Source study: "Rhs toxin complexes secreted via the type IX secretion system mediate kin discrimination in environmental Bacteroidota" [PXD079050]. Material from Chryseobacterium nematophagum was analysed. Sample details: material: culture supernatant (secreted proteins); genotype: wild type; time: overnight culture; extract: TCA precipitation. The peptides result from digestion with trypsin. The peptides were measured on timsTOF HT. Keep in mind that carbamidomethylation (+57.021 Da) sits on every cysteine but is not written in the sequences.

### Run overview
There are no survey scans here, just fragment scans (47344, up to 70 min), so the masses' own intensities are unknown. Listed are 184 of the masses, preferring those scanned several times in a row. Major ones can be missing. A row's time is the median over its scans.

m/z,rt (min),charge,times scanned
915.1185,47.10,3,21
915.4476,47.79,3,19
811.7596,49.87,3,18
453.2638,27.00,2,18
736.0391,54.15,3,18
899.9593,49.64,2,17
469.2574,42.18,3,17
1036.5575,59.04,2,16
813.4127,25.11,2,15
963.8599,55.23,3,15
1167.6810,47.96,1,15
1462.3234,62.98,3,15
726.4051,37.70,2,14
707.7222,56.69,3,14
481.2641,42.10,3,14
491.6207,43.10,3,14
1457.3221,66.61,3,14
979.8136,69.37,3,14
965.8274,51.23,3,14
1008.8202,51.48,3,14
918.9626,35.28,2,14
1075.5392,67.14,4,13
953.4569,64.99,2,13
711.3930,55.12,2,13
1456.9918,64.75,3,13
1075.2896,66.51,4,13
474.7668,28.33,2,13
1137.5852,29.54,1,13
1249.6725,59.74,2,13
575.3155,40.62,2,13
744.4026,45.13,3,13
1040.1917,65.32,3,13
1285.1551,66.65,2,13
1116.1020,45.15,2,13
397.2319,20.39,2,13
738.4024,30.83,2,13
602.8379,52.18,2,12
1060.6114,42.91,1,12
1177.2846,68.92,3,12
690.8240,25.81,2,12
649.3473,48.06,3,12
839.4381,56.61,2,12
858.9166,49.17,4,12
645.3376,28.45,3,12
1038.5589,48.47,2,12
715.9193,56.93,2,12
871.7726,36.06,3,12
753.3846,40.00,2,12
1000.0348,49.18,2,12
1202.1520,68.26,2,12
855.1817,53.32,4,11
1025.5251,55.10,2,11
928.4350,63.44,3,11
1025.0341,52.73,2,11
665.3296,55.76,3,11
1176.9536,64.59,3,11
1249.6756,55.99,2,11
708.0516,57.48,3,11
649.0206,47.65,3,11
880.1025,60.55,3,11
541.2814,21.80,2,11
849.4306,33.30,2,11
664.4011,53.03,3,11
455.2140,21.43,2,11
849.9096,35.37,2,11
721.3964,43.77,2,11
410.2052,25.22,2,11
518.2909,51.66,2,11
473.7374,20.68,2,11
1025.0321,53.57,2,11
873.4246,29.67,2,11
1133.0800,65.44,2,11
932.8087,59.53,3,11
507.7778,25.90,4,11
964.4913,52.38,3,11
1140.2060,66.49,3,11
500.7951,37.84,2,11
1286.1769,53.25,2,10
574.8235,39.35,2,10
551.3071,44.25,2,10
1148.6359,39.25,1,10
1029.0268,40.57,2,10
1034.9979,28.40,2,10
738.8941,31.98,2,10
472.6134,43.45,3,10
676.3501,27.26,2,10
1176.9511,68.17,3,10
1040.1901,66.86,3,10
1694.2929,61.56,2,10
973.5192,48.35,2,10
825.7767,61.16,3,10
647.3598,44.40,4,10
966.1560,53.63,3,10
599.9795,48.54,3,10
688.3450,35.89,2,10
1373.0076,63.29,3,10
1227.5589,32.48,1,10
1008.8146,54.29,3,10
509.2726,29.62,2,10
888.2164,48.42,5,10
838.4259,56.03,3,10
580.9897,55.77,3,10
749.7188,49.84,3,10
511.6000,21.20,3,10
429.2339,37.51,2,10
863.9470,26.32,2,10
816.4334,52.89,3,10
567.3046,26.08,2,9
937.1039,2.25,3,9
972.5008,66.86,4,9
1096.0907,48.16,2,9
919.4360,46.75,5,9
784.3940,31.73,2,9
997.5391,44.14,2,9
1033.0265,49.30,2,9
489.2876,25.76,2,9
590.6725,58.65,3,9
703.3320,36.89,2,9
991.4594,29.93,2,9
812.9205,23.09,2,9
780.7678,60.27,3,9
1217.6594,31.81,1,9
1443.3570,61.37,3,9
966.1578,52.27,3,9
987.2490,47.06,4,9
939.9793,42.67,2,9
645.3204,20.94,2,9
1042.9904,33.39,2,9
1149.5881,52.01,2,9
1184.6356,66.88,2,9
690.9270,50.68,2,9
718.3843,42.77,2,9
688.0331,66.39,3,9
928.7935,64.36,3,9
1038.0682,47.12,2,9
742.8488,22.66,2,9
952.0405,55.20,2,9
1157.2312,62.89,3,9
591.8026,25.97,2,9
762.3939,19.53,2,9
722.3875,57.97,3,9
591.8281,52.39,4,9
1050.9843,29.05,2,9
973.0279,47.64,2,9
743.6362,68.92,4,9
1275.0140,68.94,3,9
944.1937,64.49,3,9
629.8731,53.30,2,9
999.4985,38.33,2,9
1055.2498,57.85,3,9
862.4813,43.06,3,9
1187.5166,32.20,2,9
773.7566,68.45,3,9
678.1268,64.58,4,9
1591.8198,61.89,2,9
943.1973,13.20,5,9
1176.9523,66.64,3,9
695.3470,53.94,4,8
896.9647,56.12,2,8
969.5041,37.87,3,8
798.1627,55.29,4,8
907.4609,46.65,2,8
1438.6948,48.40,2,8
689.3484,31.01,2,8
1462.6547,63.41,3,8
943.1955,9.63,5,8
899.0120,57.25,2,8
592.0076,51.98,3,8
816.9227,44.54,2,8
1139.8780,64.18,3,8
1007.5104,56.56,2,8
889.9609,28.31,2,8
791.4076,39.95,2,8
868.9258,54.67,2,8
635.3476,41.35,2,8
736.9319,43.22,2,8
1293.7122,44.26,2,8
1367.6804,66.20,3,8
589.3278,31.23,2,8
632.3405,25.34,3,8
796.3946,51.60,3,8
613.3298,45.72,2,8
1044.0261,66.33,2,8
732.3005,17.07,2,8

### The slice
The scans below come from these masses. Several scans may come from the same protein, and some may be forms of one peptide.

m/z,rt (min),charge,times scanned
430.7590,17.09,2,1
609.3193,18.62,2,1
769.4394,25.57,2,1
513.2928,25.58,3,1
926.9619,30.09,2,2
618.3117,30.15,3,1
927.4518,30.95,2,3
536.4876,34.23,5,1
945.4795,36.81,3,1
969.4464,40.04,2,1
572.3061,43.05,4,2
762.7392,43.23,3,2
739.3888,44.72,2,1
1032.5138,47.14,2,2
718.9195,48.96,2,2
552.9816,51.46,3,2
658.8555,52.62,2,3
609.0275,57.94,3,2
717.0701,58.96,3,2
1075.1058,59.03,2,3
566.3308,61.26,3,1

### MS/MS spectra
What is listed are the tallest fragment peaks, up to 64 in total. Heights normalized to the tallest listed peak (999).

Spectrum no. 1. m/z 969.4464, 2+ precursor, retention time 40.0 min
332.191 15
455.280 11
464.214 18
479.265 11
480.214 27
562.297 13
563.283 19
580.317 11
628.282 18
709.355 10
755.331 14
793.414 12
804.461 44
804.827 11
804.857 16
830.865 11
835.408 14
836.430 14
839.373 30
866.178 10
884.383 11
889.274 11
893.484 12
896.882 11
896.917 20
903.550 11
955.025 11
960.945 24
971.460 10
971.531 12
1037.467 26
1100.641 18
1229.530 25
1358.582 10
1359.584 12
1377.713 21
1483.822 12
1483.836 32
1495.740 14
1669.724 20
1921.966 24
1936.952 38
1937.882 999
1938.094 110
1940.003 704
Sequence: FLAFTEGCKEQFDMSK, probability 90%
Matched peaks:
b3 332.191
b4 479.265
y4 480.214
b5-H2O 562.297
b5 580.317
b6 709.355
y6 755.331
y14-NH3^2 830.865
y14^2 839.373
y7 884.383
parent-NH3^2 960.945
b9-NH3 1037.467
y10 1229.530
y11 1358.582
y11 13C 1359.584
parent 1937.882

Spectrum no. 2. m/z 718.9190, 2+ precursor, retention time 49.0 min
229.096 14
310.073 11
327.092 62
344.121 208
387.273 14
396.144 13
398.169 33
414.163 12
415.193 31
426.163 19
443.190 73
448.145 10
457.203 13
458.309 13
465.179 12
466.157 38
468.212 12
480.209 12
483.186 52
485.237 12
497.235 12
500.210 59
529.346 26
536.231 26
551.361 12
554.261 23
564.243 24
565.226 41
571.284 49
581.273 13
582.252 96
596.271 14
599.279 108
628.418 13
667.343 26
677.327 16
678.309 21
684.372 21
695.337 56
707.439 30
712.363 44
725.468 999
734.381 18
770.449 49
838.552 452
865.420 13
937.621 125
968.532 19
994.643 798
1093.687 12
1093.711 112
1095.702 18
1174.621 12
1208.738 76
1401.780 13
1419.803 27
Sequence: NNDVGVIPVAALVR, probability 99%
Matched peaks:
b2 229.096
b3-NH3 327.092
b3 344.121
y3 387.273
a4 415.193
b4-NH3 426.163
b4 443.190
y4 458.309
b5-NH3 483.186
b5 500.210
y5 529.346
a6 571.284
b6-H2O 581.273
b6-NH3 582.252
b6 599.279
y6 628.418
a7 684.372
b7-NH3 695.337
b7 712.363
y7 725.468
y8 838.552
y9 937.621
y10 994.643
y11 1093.711
y12 1208.738

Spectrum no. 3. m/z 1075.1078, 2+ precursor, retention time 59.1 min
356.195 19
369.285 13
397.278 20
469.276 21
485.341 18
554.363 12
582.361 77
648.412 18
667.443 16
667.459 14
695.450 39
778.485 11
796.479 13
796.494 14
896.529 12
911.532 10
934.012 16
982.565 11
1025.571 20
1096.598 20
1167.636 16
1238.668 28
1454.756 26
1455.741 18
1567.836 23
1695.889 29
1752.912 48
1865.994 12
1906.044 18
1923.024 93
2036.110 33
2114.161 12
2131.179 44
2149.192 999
Sequence: LIGIGGAITDAAAETFYKLPK, probability 99%
Matched peaks:
a4 369.285
b4 397.278
y4 485.341
a7 554.363
b7 582.361
y5 648.412
b8 695.450
b9-H2O 778.485
b9 796.494
y7 896.529
b10 911.532
b11 982.565
y8 1025.571
y9 1096.598
y10 1167.636
y11 1238.668
y13 1454.756
y14 1567.836
y16 1695.889
y17 1752.912
y18 1865.994
b19 1906.044
y19 1923.024
y20 2036.110
parent 2149.192

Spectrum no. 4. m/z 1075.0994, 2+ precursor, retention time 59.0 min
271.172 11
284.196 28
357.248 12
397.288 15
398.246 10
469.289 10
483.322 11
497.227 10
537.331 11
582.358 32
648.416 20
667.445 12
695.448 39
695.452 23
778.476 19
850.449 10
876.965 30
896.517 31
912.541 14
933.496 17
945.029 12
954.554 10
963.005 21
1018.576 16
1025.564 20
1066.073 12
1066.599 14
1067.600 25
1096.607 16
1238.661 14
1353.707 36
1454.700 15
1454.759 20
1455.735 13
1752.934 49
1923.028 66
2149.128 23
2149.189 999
Same precursor as scan 3 and at about the same time. Recurring here: that scan's y5, y7, y8, y9, y11, y13, y17 and y19.
Sequence: LIGIGGAITDAAAETFYKLPK, probability 99%
Matched peaks:
b3 284.196
y3 357.248
b4 397.288
b7 582.358
y5 648.416
b8 695.448
b9-H2O 778.476
y17^2 876.965
y7 896.517
y18^2 933.496
y20^2 1018.576
y8 1025.564
parent-H2O^2 1066.073
parent-NH3^2 1066.599
y9 1096.607
y11 1238.661
y12 1353.707
y13 1454.759
y17 1752.934
y19 1923.028
parent 2149.189

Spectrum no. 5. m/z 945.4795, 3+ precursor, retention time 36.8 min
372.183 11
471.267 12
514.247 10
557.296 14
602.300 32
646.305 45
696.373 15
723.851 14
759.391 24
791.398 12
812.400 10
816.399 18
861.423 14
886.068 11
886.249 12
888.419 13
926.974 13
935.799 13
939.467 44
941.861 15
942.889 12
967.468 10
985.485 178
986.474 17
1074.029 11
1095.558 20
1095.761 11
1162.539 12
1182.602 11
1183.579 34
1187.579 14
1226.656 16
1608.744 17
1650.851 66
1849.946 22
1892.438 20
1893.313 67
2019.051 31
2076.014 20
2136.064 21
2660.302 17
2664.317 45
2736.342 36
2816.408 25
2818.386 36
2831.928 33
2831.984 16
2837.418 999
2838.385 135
Sequence: VASNVMVDRPDGGFYLKPEIGYHNR, probability 99%
Matched peaks:
b4 372.183
y9^2 557.296
b6 602.300
y5 646.305
y6 759.391
b8 816.399
b16^2 861.423
y7 888.419
parent-H2O^3 939.467
y8-H2O 967.468
y8 985.485
y9-H2O 1095.558
y20^2 1182.602
y10 1226.656
b15 1608.744
y14 1650.851
b17 1849.946
y17 2019.051
b19 2076.014
b24 2660.302
y23 2664.317

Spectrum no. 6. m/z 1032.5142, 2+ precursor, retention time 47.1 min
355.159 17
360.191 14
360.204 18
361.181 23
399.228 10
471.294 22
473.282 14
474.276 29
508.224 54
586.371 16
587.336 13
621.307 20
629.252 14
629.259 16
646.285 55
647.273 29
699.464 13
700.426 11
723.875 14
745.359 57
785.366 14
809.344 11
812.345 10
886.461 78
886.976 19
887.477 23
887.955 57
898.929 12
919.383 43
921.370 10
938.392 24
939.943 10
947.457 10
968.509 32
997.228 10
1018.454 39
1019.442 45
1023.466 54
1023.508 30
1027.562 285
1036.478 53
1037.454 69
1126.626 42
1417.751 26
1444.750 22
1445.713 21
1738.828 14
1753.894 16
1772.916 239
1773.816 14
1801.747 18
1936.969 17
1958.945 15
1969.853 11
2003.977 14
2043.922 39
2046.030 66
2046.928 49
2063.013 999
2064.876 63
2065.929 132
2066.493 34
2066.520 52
Sequence: QYPAGEYQVPCALIIGQR selected as M+1, probability 65%; else QYPAGEYQ(deam)VPCALIIGQR, probability 15%; else Q(deam)YPAGEYQVPCALIIGQR, probability 5%
Matched peaks under the best match:
internal-PAGE 355.159
y3 360.204
a3 361.181
y4 473.282
y5 586.371
b6-NH3 629.259
b6 646.285
y6 699.464
b7 809.344
y16^2 886.461
b8-H2O 919.383
b9-H2O 1018.454
b9-NH3 1019.442
parent-NH3^2 1023.508
y9 1027.562
b9 1036.478
y10 1126.626
y12 1417.751
y16-H2O 1753.894

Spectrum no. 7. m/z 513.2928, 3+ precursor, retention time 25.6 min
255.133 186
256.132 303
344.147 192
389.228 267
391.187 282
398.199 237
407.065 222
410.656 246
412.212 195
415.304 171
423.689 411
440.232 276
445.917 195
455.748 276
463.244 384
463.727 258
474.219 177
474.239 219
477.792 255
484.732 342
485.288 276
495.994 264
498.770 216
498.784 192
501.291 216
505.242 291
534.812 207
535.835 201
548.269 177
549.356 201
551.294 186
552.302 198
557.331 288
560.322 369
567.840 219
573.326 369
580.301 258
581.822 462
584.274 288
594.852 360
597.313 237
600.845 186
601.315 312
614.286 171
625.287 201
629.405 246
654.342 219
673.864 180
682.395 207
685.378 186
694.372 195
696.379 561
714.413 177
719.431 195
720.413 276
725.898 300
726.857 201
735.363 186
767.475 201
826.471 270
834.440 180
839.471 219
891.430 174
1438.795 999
Sequence: VNHHLLKGVYMVK, probability 90%
Matched peaks:
a5 573.326
b5 601.315
y6 696.379
b6 714.413
y12 1438.795

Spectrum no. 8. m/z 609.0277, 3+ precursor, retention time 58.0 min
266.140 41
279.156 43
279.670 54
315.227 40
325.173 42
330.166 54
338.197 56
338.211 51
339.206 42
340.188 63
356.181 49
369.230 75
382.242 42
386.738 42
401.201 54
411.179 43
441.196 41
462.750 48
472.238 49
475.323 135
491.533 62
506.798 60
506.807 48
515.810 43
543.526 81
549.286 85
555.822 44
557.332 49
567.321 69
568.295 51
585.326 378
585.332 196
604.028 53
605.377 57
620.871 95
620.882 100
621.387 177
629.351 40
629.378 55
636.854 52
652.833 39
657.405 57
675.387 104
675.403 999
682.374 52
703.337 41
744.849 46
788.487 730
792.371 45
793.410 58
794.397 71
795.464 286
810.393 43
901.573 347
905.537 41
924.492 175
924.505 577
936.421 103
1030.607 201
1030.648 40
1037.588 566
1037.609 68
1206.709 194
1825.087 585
Sequence: KIDDIPLELIAEISKK, probability 99%
Matched peaks:
internal-EIS 330.166
y6^2 338.211
b3-H2O 339.206
b3-NH3 340.188
internal-AEIS 401.201
internal-DDIP 441.196
b8^2 462.750
b4 472.238
y4 475.323
y9-H2O^2 506.807
y9^2 515.810
a5 557.332
b5-H2O 567.321
b5-NH3 568.295
b5 585.326
y11^2 620.882
y6-H2O 657.405
y6 675.403
b6 682.374
y7 788.487
b7 795.464
y8 901.573
b8 924.505
y9 1030.607
b9 1037.588

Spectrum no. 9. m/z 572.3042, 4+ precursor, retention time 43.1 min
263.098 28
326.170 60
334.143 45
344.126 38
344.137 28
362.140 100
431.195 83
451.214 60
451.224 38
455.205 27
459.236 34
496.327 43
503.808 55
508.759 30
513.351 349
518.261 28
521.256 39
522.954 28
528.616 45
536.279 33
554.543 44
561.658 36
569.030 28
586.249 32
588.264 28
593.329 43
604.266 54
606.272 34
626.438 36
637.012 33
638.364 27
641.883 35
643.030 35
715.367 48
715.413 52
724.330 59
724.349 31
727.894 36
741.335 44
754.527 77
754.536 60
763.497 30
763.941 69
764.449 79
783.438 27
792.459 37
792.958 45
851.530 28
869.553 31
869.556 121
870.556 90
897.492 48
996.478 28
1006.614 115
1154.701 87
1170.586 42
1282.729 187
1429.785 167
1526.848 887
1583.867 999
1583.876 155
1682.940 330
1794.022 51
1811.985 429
Sequence: METIEVGPFEFHDKIPLKR, probability 99%
Matched peaks:
a3 334.143
b3-H2O 344.126
b3 362.140
internal-GPFE 431.195
y4-NH3 496.327
y8^2 503.808
y4 513.351
y14^3 561.658
b5-H2O 586.249
b5 604.266
y5 626.438
y11^2 715.413
y6 754.527
y12^2 763.941
y12^2 13C 764.449
y13-H2O^2 783.438
y7 869.556
y7 13C 870.556
y15-H2O^2 897.492
y8 1006.614
y10 1282.729
y11 1429.785
y12 1526.848
y13 1583.867
y14 1682.940
y15 1811.985

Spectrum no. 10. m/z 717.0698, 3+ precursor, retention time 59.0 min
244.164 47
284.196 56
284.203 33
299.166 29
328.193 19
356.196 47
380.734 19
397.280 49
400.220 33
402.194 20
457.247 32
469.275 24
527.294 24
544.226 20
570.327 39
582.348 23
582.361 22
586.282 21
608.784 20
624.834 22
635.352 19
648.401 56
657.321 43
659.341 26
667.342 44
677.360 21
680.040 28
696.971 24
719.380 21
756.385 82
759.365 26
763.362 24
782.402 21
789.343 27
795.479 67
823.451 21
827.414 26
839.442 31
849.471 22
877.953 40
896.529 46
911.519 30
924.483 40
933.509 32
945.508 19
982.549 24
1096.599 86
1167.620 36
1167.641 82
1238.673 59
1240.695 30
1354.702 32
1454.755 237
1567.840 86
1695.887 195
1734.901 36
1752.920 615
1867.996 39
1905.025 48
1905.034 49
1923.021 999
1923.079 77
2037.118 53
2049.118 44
The same neutral mass as scan 4, at another charge and at about the same time. Recurring here: that scan's y5, y7, y9, y11, y13, y17, y18^2 and y19.
Sequence: LIGIGGAITDAAAETFYKLPK, probability 99%
Matched peaks:
y2 244.164
b3 284.196
b4 397.280
b7 582.361
y5 648.401
y12^2 677.360
y13-NH3^2 719.380
y6 795.479
y16-H2O^2 839.442
y7 896.529
b10 911.519
y18-H2O^2 924.483
y18^2 933.509
b11 982.549
y9 1096.599
y10 1167.641
y11 1238.673
b15 1354.702
y13 1454.755
y14 1567.840
y16 1695.887
y17-H2O 1734.901
y17 1752.920
y19-H2O 1905.025
y19 1923.021

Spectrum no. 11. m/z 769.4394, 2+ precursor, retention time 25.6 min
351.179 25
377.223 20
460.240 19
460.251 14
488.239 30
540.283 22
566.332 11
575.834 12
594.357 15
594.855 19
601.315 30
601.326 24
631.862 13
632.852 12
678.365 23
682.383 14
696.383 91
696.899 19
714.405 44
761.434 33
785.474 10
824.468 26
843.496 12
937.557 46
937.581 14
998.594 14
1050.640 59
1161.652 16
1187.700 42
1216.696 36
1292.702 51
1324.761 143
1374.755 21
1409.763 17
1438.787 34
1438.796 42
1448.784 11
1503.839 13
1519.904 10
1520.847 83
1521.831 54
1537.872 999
The same neutral mass as scan 7, at another charge and at about the same time. Recurring here: scan 7's b5, b6, y6 and y12.
Sequence: VNHHLLKGVYMVK, probability 99%
Matched peaks:
b3 351.179
y3 377.223
a4 460.240
b4 488.239
y4 540.283
y10^2 594.357
y10^2 13C 594.855
b5 601.326
y6 696.383
b6 714.405
y7 824.468
y8 937.557
b9 998.594
y9 1050.640
b10 1161.652
y10 1187.700
b11 1292.702
y11 1324.761
b12-NH3 1374.755
y12 1438.796
parent 1537.872

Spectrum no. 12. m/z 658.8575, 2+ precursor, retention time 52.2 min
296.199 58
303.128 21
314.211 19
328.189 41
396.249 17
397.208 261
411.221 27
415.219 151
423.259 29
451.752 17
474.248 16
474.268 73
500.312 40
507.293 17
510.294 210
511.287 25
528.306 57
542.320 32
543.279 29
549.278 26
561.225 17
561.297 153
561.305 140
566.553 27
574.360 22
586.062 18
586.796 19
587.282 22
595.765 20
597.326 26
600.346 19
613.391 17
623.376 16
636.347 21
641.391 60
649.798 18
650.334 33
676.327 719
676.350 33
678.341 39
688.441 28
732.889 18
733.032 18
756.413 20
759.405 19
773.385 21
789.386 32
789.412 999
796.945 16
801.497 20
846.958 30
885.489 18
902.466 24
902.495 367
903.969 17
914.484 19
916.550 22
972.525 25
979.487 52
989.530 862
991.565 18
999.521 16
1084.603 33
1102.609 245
Sequence: DVISLLDSGELR, probability 99%
Matched peaks:
b3 328.189
b4-H2O 397.208
b4 415.219
y8^2 451.752
y4 474.268
a5 500.312
b5-H2O 510.294
b5 528.306
y5 561.297
a6 613.391
b6-H2O 623.376
b6 641.391
y6 676.327
b7 756.413
y7 789.412
y8 902.495
y9 989.530
y10-H2O 1084.603
y10 1102.609

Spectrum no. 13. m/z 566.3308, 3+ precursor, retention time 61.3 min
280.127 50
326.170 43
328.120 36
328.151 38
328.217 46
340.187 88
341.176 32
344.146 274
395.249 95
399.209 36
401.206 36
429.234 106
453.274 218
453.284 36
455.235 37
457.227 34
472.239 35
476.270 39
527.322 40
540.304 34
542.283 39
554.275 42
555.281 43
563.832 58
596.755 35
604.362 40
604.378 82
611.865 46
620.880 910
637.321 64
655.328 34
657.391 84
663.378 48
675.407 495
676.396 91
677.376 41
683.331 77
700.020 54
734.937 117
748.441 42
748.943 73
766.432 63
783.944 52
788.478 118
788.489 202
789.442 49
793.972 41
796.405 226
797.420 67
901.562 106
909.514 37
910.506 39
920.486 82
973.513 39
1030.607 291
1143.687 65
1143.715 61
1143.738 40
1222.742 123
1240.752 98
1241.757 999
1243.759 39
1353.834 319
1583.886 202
Against scan 8, the neutral mass is about 128.09 Da lighter. Shared peaks include scan 8's y6, y7, y8, y9 and y11^2. Moved by the same mass: that scan's b4 to 344.146 (b3 here), b5 to 457.227 (b4 here), b6 to 554.275 (b5 here), b8 to 796.405 (b7 here).
Sequence: IDDIPLELIAEISKK, probability 99%
Matched peaks:
internal-DIP 326.170
internal-PLE 340.187
b3 344.146
a4 429.234
b4 457.227
b5 554.275
y10-NH3^2 563.832
y5 604.362
y11-H2O^2 611.865
y11^2 620.880
y6-H2O 657.391
y6 675.407
y13^2 734.937
y14-NH3^2 783.944
y7 788.489
b7 796.405
y8 901.562
y9 1030.607
y10 1143.687
y11-H2O 1222.742
y11 1240.752
y12 1353.834
y14 1583.886

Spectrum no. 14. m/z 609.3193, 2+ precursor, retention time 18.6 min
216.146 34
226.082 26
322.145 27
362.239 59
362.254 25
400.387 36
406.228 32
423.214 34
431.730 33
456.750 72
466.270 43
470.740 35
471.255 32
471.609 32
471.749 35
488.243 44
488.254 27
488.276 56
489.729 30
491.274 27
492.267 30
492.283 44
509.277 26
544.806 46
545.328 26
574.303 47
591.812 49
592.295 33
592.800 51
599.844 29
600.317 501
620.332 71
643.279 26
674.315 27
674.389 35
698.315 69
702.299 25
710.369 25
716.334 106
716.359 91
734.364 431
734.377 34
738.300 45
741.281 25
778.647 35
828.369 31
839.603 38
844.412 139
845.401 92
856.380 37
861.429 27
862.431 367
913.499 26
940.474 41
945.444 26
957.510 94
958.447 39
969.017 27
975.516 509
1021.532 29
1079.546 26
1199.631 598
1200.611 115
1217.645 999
Sequence: ELLQNEESKK, probability 99%
Matched peaks:
y3 362.239
b4-H2O 466.270
y8^2 488.254
y4 491.274
y9^2 544.806
parent-H2O^2 600.317
y5 620.332
y6-H2O 716.359
y6 734.364
y7-H2O 844.412
y7-NH3 845.401
y7 862.431
y8-H2O 957.510
y8 975.516
parent 1217.645

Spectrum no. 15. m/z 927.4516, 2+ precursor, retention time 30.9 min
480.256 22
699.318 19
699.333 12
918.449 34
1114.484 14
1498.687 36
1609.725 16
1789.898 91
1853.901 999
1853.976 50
Sequence: LIETPSVKDEM(ox)N(deam)GTFR, probability 85%
Matched peaks:
y4 480.256
y12^2 699.318
parent-H2O^2 918.449
y9 1114.484
y13 1498.687
y14-H2O 1609.725
parent 1853.901

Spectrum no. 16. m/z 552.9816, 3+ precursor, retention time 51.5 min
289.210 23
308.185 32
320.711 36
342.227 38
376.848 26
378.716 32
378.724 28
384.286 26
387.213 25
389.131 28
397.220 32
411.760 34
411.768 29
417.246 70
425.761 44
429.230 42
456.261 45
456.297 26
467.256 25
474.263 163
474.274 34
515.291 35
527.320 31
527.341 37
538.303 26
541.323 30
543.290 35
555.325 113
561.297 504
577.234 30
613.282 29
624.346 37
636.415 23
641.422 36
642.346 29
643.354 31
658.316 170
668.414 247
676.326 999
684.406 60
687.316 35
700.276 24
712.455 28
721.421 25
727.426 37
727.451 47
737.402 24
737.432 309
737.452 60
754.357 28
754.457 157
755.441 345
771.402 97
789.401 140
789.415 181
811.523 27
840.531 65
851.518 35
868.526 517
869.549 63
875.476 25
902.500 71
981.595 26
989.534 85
Against scan 12, this peptide measures about 340.22 Da heavier. The peaks in common include that scan's y4, y5, y6, y7, y8 and y9. Shifted by that mass: scan 12's b3 to 668.414 (b6 here), b4 to 755.441 (b7 here), b5 to 868.526 (b8 here), b6 to 981.595 (b9 here).
Sequence: AIRDVISLLDSGELR, probability 99%
Matched peaks:
internal-DSGE 389.131
y3 417.246
b8-H2O^2 425.761
b4 456.261
y4 474.263
b5-NH3 538.303
y5-H2O 543.290
b5 555.325
y5 561.297
y6-H2O 658.316
b6 668.414
y6 676.326
a7 727.451
b7-H2O 737.432
b7 755.441
y7-H2O 771.402
y7 789.415
a8 840.531
b8 868.526
y8 902.500
b9 981.595
y9 989.534

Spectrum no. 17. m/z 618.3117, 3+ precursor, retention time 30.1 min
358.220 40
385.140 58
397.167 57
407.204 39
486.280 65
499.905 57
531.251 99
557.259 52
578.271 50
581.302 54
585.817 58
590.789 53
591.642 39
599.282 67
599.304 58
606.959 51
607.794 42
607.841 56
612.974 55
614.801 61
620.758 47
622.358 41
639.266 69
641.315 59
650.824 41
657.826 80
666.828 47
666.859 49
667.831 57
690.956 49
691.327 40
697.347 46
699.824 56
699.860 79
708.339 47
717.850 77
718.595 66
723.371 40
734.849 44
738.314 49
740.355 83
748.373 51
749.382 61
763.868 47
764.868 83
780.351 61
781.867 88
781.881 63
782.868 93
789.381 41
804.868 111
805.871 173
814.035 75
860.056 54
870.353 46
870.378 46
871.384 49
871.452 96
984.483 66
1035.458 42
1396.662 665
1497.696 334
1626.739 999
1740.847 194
Sequence: LIETPSVKDEM(ox)NGTFR, probability 90%
Matched peaks:
y13^3 499.905
y9^2 557.259
y13-H2O^2 740.355
y14-H2O^2 804.868
y7 870.378
y7 13C 871.384
y12 1396.662
y13 1497.696
y14 1626.739

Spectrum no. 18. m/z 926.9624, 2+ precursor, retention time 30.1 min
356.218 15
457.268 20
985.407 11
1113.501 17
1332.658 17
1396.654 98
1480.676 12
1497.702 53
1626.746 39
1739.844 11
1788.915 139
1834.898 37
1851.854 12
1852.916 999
Same neutral mass as scan 17, in a different charge state and at about the same time. Recurring here: that scan's y12, y13 and y14.
Sequence: LIETPSVKDEM(ox)NGTFR, probability 90%
Matched peaks:
b3 356.218
b4 457.268
y8 985.407
y9 1113.501
y12-CH4SO 1332.658
y12 1396.654
y13-NH3 1480.676
y13 1497.702
y14 1626.746
y15 1739.844
parent 1852.916

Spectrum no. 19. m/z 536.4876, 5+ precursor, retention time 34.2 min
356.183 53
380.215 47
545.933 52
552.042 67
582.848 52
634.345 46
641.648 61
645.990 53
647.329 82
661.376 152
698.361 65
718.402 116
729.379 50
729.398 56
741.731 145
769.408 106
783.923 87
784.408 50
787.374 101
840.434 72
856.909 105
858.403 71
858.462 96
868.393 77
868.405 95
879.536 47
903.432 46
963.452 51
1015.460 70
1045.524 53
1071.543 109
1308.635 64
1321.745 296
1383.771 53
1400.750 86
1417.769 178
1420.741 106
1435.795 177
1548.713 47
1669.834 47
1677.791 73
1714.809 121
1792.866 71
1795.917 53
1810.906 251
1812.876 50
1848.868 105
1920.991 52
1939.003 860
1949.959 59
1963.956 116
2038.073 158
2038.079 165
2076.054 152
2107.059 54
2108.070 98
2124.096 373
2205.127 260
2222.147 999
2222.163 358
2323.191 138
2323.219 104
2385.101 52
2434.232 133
Relative to scan 18, this peptide measures about 825.49 Da heavier. Shifted by that mass: scan 18's y8 to 1810.906 (y15 here), y9 to 1939.003 (y16 here), y12 to 2222.147 (y19 here), y13 to 2323.191 (y20 here).
Sequence: LIETPSVKDEMNGTFRVNHHLLK, probability 90%
Matched peaks:
y11^2 661.376
y12^2 718.402
y13^2 783.923
y11 1321.745
y12-H2O 1417.769
y12 1435.795
y15 1810.906
y16-H2O 1920.991
y16 1939.003
y17 2038.073
y18-NH3 2108.070
y19-NH3 2205.127
y19 2222.147
y20 2323.191
y21-H2O 2434.232

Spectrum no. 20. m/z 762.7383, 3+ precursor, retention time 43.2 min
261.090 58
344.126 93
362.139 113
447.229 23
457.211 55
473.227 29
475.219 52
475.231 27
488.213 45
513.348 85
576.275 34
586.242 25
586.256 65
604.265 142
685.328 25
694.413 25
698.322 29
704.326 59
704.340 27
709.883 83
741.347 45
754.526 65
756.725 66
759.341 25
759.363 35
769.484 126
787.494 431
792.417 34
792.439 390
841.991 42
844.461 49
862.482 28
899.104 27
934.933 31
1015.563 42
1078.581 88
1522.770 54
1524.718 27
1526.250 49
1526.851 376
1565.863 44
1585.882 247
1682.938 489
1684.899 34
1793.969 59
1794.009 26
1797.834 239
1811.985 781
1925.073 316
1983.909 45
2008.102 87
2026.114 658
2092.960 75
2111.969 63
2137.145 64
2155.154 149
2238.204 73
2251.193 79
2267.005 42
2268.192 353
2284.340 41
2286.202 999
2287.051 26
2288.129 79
Same neutral mass as scan 9, in a different charge state and at about the same time. The peaks in common include that scan's b3, b5, y4, y6, y12, y14 and y15.
Sequence: METIEVGPFEFHDKIPLKR, probability 99%
Matched peaks:
b2 261.090
b3-H2O 344.126
b3 362.139
a4 447.229
b4-H2O 457.211
internal-ETIE 473.227
b4 475.219
y4 513.348
b5-H2O 586.256
b5 604.265
b6-H2O 685.328
y6 754.526
y13^2 792.439
y12 1526.851
y13-H2O 1565.863
y14 1682.938
y15-H2O 1793.969
y15 1811.985
y16 1925.073
y17-H2O 2008.102
y17 2026.114
y18-H2O 2137.145
y18 2155.154
parent 2286.202

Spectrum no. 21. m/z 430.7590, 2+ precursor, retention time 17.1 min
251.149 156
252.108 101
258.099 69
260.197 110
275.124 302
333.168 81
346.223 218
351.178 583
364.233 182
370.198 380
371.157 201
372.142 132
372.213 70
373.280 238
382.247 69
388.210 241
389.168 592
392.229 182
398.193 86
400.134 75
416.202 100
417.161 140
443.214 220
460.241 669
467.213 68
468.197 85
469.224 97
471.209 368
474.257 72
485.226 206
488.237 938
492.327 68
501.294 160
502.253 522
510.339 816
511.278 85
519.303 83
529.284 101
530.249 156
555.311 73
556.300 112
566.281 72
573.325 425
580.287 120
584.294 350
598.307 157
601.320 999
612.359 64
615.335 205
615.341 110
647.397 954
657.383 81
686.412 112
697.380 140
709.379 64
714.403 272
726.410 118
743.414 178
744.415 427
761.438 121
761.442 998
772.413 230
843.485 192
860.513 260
Relative to scan 7, this peptide measures about 677.35 Da lighter. Recurring here: that scan's b5 and b6. Moved by the same mass: scan 7's y12 to 761.442 (y6 here).
Sequence: VNHHLLK, probability 99%
Matched peaks:
internal-HL 251.149
internal-NH 252.108
y2 260.197
internal-HH 275.124
b3-H2O 333.168
b3 351.178
internal-HLL 364.233
y3 373.280
internal-HHL 388.210
internal-NHH 389.168
a4 460.241
b4-NH3 471.209
b4 488.237
y4-H2O 492.327
internal-HHLL 501.294
internal-NHHL 502.253
y4 510.339
a5 573.325
b5-NH3 584.294
b5 601.320
y5 647.397
a6 686.412
b6-NH3 697.380
b6 714.403
y6-NH3 744.415
y6 761.442
parent 860.513

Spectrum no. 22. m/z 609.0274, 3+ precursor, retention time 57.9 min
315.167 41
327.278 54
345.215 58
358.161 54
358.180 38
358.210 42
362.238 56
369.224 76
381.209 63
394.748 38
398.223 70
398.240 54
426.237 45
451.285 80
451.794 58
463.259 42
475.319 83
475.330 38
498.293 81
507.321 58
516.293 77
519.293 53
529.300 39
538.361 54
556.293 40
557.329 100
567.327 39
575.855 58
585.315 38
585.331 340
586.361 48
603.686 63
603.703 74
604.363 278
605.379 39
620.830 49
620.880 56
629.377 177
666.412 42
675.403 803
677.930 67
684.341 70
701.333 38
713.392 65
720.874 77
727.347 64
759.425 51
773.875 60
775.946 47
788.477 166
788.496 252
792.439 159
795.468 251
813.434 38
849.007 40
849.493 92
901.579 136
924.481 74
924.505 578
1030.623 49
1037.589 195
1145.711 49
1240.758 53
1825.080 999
The same precursor as scan 8 and at about the same time. Shared peaks include that scan's b8, b9, y4, y6, y7, y8, y9 and y11^2.
Sequence: KIDDIPLELIAEISKK, probability 99%
Matched peaks:
y3-NH3 345.215
y3 362.238
y7^2 394.748
b7^2 398.240
y8^2 451.285
y4 475.319
b9^2 519.293
a5 557.329
b10-NH3^2 567.327
b5 585.331
y5-H2O 586.361
y5 604.363
y11^2 620.880
y6 675.403
b14^2 775.946
y7 788.496
y14^2 792.439
b7 795.468
y15^2 849.007
y8 901.579
b8 924.505
y9 1030.623
b9 1037.589
y11 1240.758
parent 1825.080

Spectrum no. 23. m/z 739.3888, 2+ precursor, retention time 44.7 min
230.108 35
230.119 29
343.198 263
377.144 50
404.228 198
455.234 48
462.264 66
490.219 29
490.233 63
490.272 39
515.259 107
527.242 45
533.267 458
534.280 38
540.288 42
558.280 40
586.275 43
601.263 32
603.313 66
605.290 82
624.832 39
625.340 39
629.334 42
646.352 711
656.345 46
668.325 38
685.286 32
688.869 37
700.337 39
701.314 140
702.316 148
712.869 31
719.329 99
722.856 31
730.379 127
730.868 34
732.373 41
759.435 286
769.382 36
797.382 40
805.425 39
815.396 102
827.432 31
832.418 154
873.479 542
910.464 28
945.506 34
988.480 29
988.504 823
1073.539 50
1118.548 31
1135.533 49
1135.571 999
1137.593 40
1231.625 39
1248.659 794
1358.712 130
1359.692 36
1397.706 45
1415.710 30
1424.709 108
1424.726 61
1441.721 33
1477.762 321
Sequence: TQLFDNLIETQR, probability 99%
Matched peaks:
b3 343.198
internal-FDN 377.144
y3 404.228
internal-LFDN 490.233
b4 490.272
y4-H2O 515.259
y4 533.267
b5 605.290
y10^2 624.832
y5-NH3 629.334
y5 646.352
y11^2 688.869
b6-NH3 702.316
b6 719.329
parent-H2O^2 730.379
parent-NH3^2 730.868
y6 759.435
b7-NH3 815.396
b7 832.418
y7 873.479
b8 945.506
y8 988.504
y9-NH3 1118.548
y9 1135.571
y10-NH3 1231.625
y10 1248.659
y11-H2O 1358.712
y11-NH3 1359.692
parent 1477.762

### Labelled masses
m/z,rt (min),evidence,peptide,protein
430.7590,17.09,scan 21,VNHHLLK,T9SS C-terminal target domain-containing protein (A0A3M7L8A7)
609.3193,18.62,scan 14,ELLQNEESKK,"2,3,4,5-tetrahydropyridine-2,6-dicarboxylate N-succinyltransferase (A0A3M7LCY1)"
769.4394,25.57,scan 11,VNHHLLKGVYMVK,T9SS C-terminal target domain-containing protein (A0A3M7L8A7)
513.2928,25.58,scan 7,VNHHLLKGVYMVK,T9SS C-terminal target domain-containing protein (A0A3M7L8A7)
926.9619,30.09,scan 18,LIETPSVKDEM(ox)NGTFR,T9SS C-terminal target domain-containing protein (A0A3M7L8A7)
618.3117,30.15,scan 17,LIETPSVKDEM(ox)NGTFR,T9SS C-terminal target domain-containing protein (A0A3M7L8A7)
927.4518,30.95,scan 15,LIETPSVKDEM(ox)N(deam)GTFR,T9SS C-terminal target domain-containing protein (A0A3M7L8A7)
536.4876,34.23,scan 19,LIETPSVKDEMNGTFRVNHHLLK,T9SS C-terminal target domain-containing protein (A0A3M7L8A7)
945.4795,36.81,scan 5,VASNVMVDRPDGGFYLKPEIGYHNR,Outer membrane protein beta-barrel domain-containing protein (A0A3M7L7H7)
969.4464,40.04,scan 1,FLAFTEGCKEQFDMSK,Glycosyl hydrolase (A0A3M7TL98)
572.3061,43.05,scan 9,METIEVGPFEFHDKIPLKR,"2,3,4,5-tetrahydropyridine-2,6-dicarboxylate N-succinyltransferase (A0A3M7LCY1)"
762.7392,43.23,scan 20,METIEVGPFEFHDKIPLKR,"2,3,4,5-tetrahydropyridine-2,6-dicarboxylate N-succinyltransferase (A0A3M7LCY1)"
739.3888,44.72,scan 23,TQLFDNLIETQR,Glycosyl hydrolase (A0A3M7TL98)
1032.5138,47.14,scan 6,QYPAGEYQVPCALIIGQR selected as M+1 (modification uncertain),"2,3,4,5-tetrahydropyridine-2,6-dicarboxylate N-succinyltransferase (A0A3M7LCY1)"
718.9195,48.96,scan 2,NNDVGVIPVAALVR,Outer membrane protein beta-barrel domain-containing protein (A0A3M7L7H7)
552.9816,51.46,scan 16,AIRDVISLLDSGELR,"2,3,4,5-tetrahydropyridine-2,6-dicarboxylate N-succinyltransferase (A0A3M7LCY1)"
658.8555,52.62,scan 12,DVISLLDSGELR,"2,3,4,5-tetrahydropyridine-2,6-dicarboxylate N-succinyltransferase (A0A3M7LCY1)"
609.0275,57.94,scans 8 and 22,KIDDIPLELIAEISKK,DUF1801 domain-containing protein (A0A3M7LF43)
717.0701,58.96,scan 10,LIGIGGAITDAAAETFYKLPK,Glycosyl hydrolase (A0A3M7TL98)
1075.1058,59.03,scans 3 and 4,LIGIGGAITDAAAETFYKLPK,Glycosyl hydrolase (A0A3M7TL98)
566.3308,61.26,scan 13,IDDIPLELIAEISKK,DUF1801 domain-containing protein (A0A3M7LF43)

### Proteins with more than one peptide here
- Scans 1, 3, 4, 10 and 23: 3 peptides of Glycosyl hydrolase (D1631_10205, A0A3M7TL98). These scans cover residues 78-98, 310-321 and 327-342 of its 481 residues.
- Scans 2 and 5: 2 peptides of Outer membrane protein beta-barrel domain-containing protein (D1632_13970, A0A3M7L7H7). These scans cover residues 84-97 and 122-146 of its 187 residues.
- Scans 6, 9, 12, 14, 16 and 20: 5 peptides of 2,3,4,5-tetrahydropyridine-2,6-dicarboxylate N-succinyltransferase (D1632_10900, A0A3M7LCY1). These scans cover residues 15-39, 67-85 and 232-249 of its 270 residues.
- Scans 7, 11, 15, 17, 18, 19 and 21: 4 peptides of T9SS C-terminal target domain-containing protein (D1632_18005, A0A3M7L8A7). These scans cover residues 581-609 of its 624 residues.
- Scans 8, 13 and 22: 2 peptides of DUF1801 domain-containing protein (D1632_00045, A0A3M7LF43). These scans cover residues 120-135 of its 151 residues.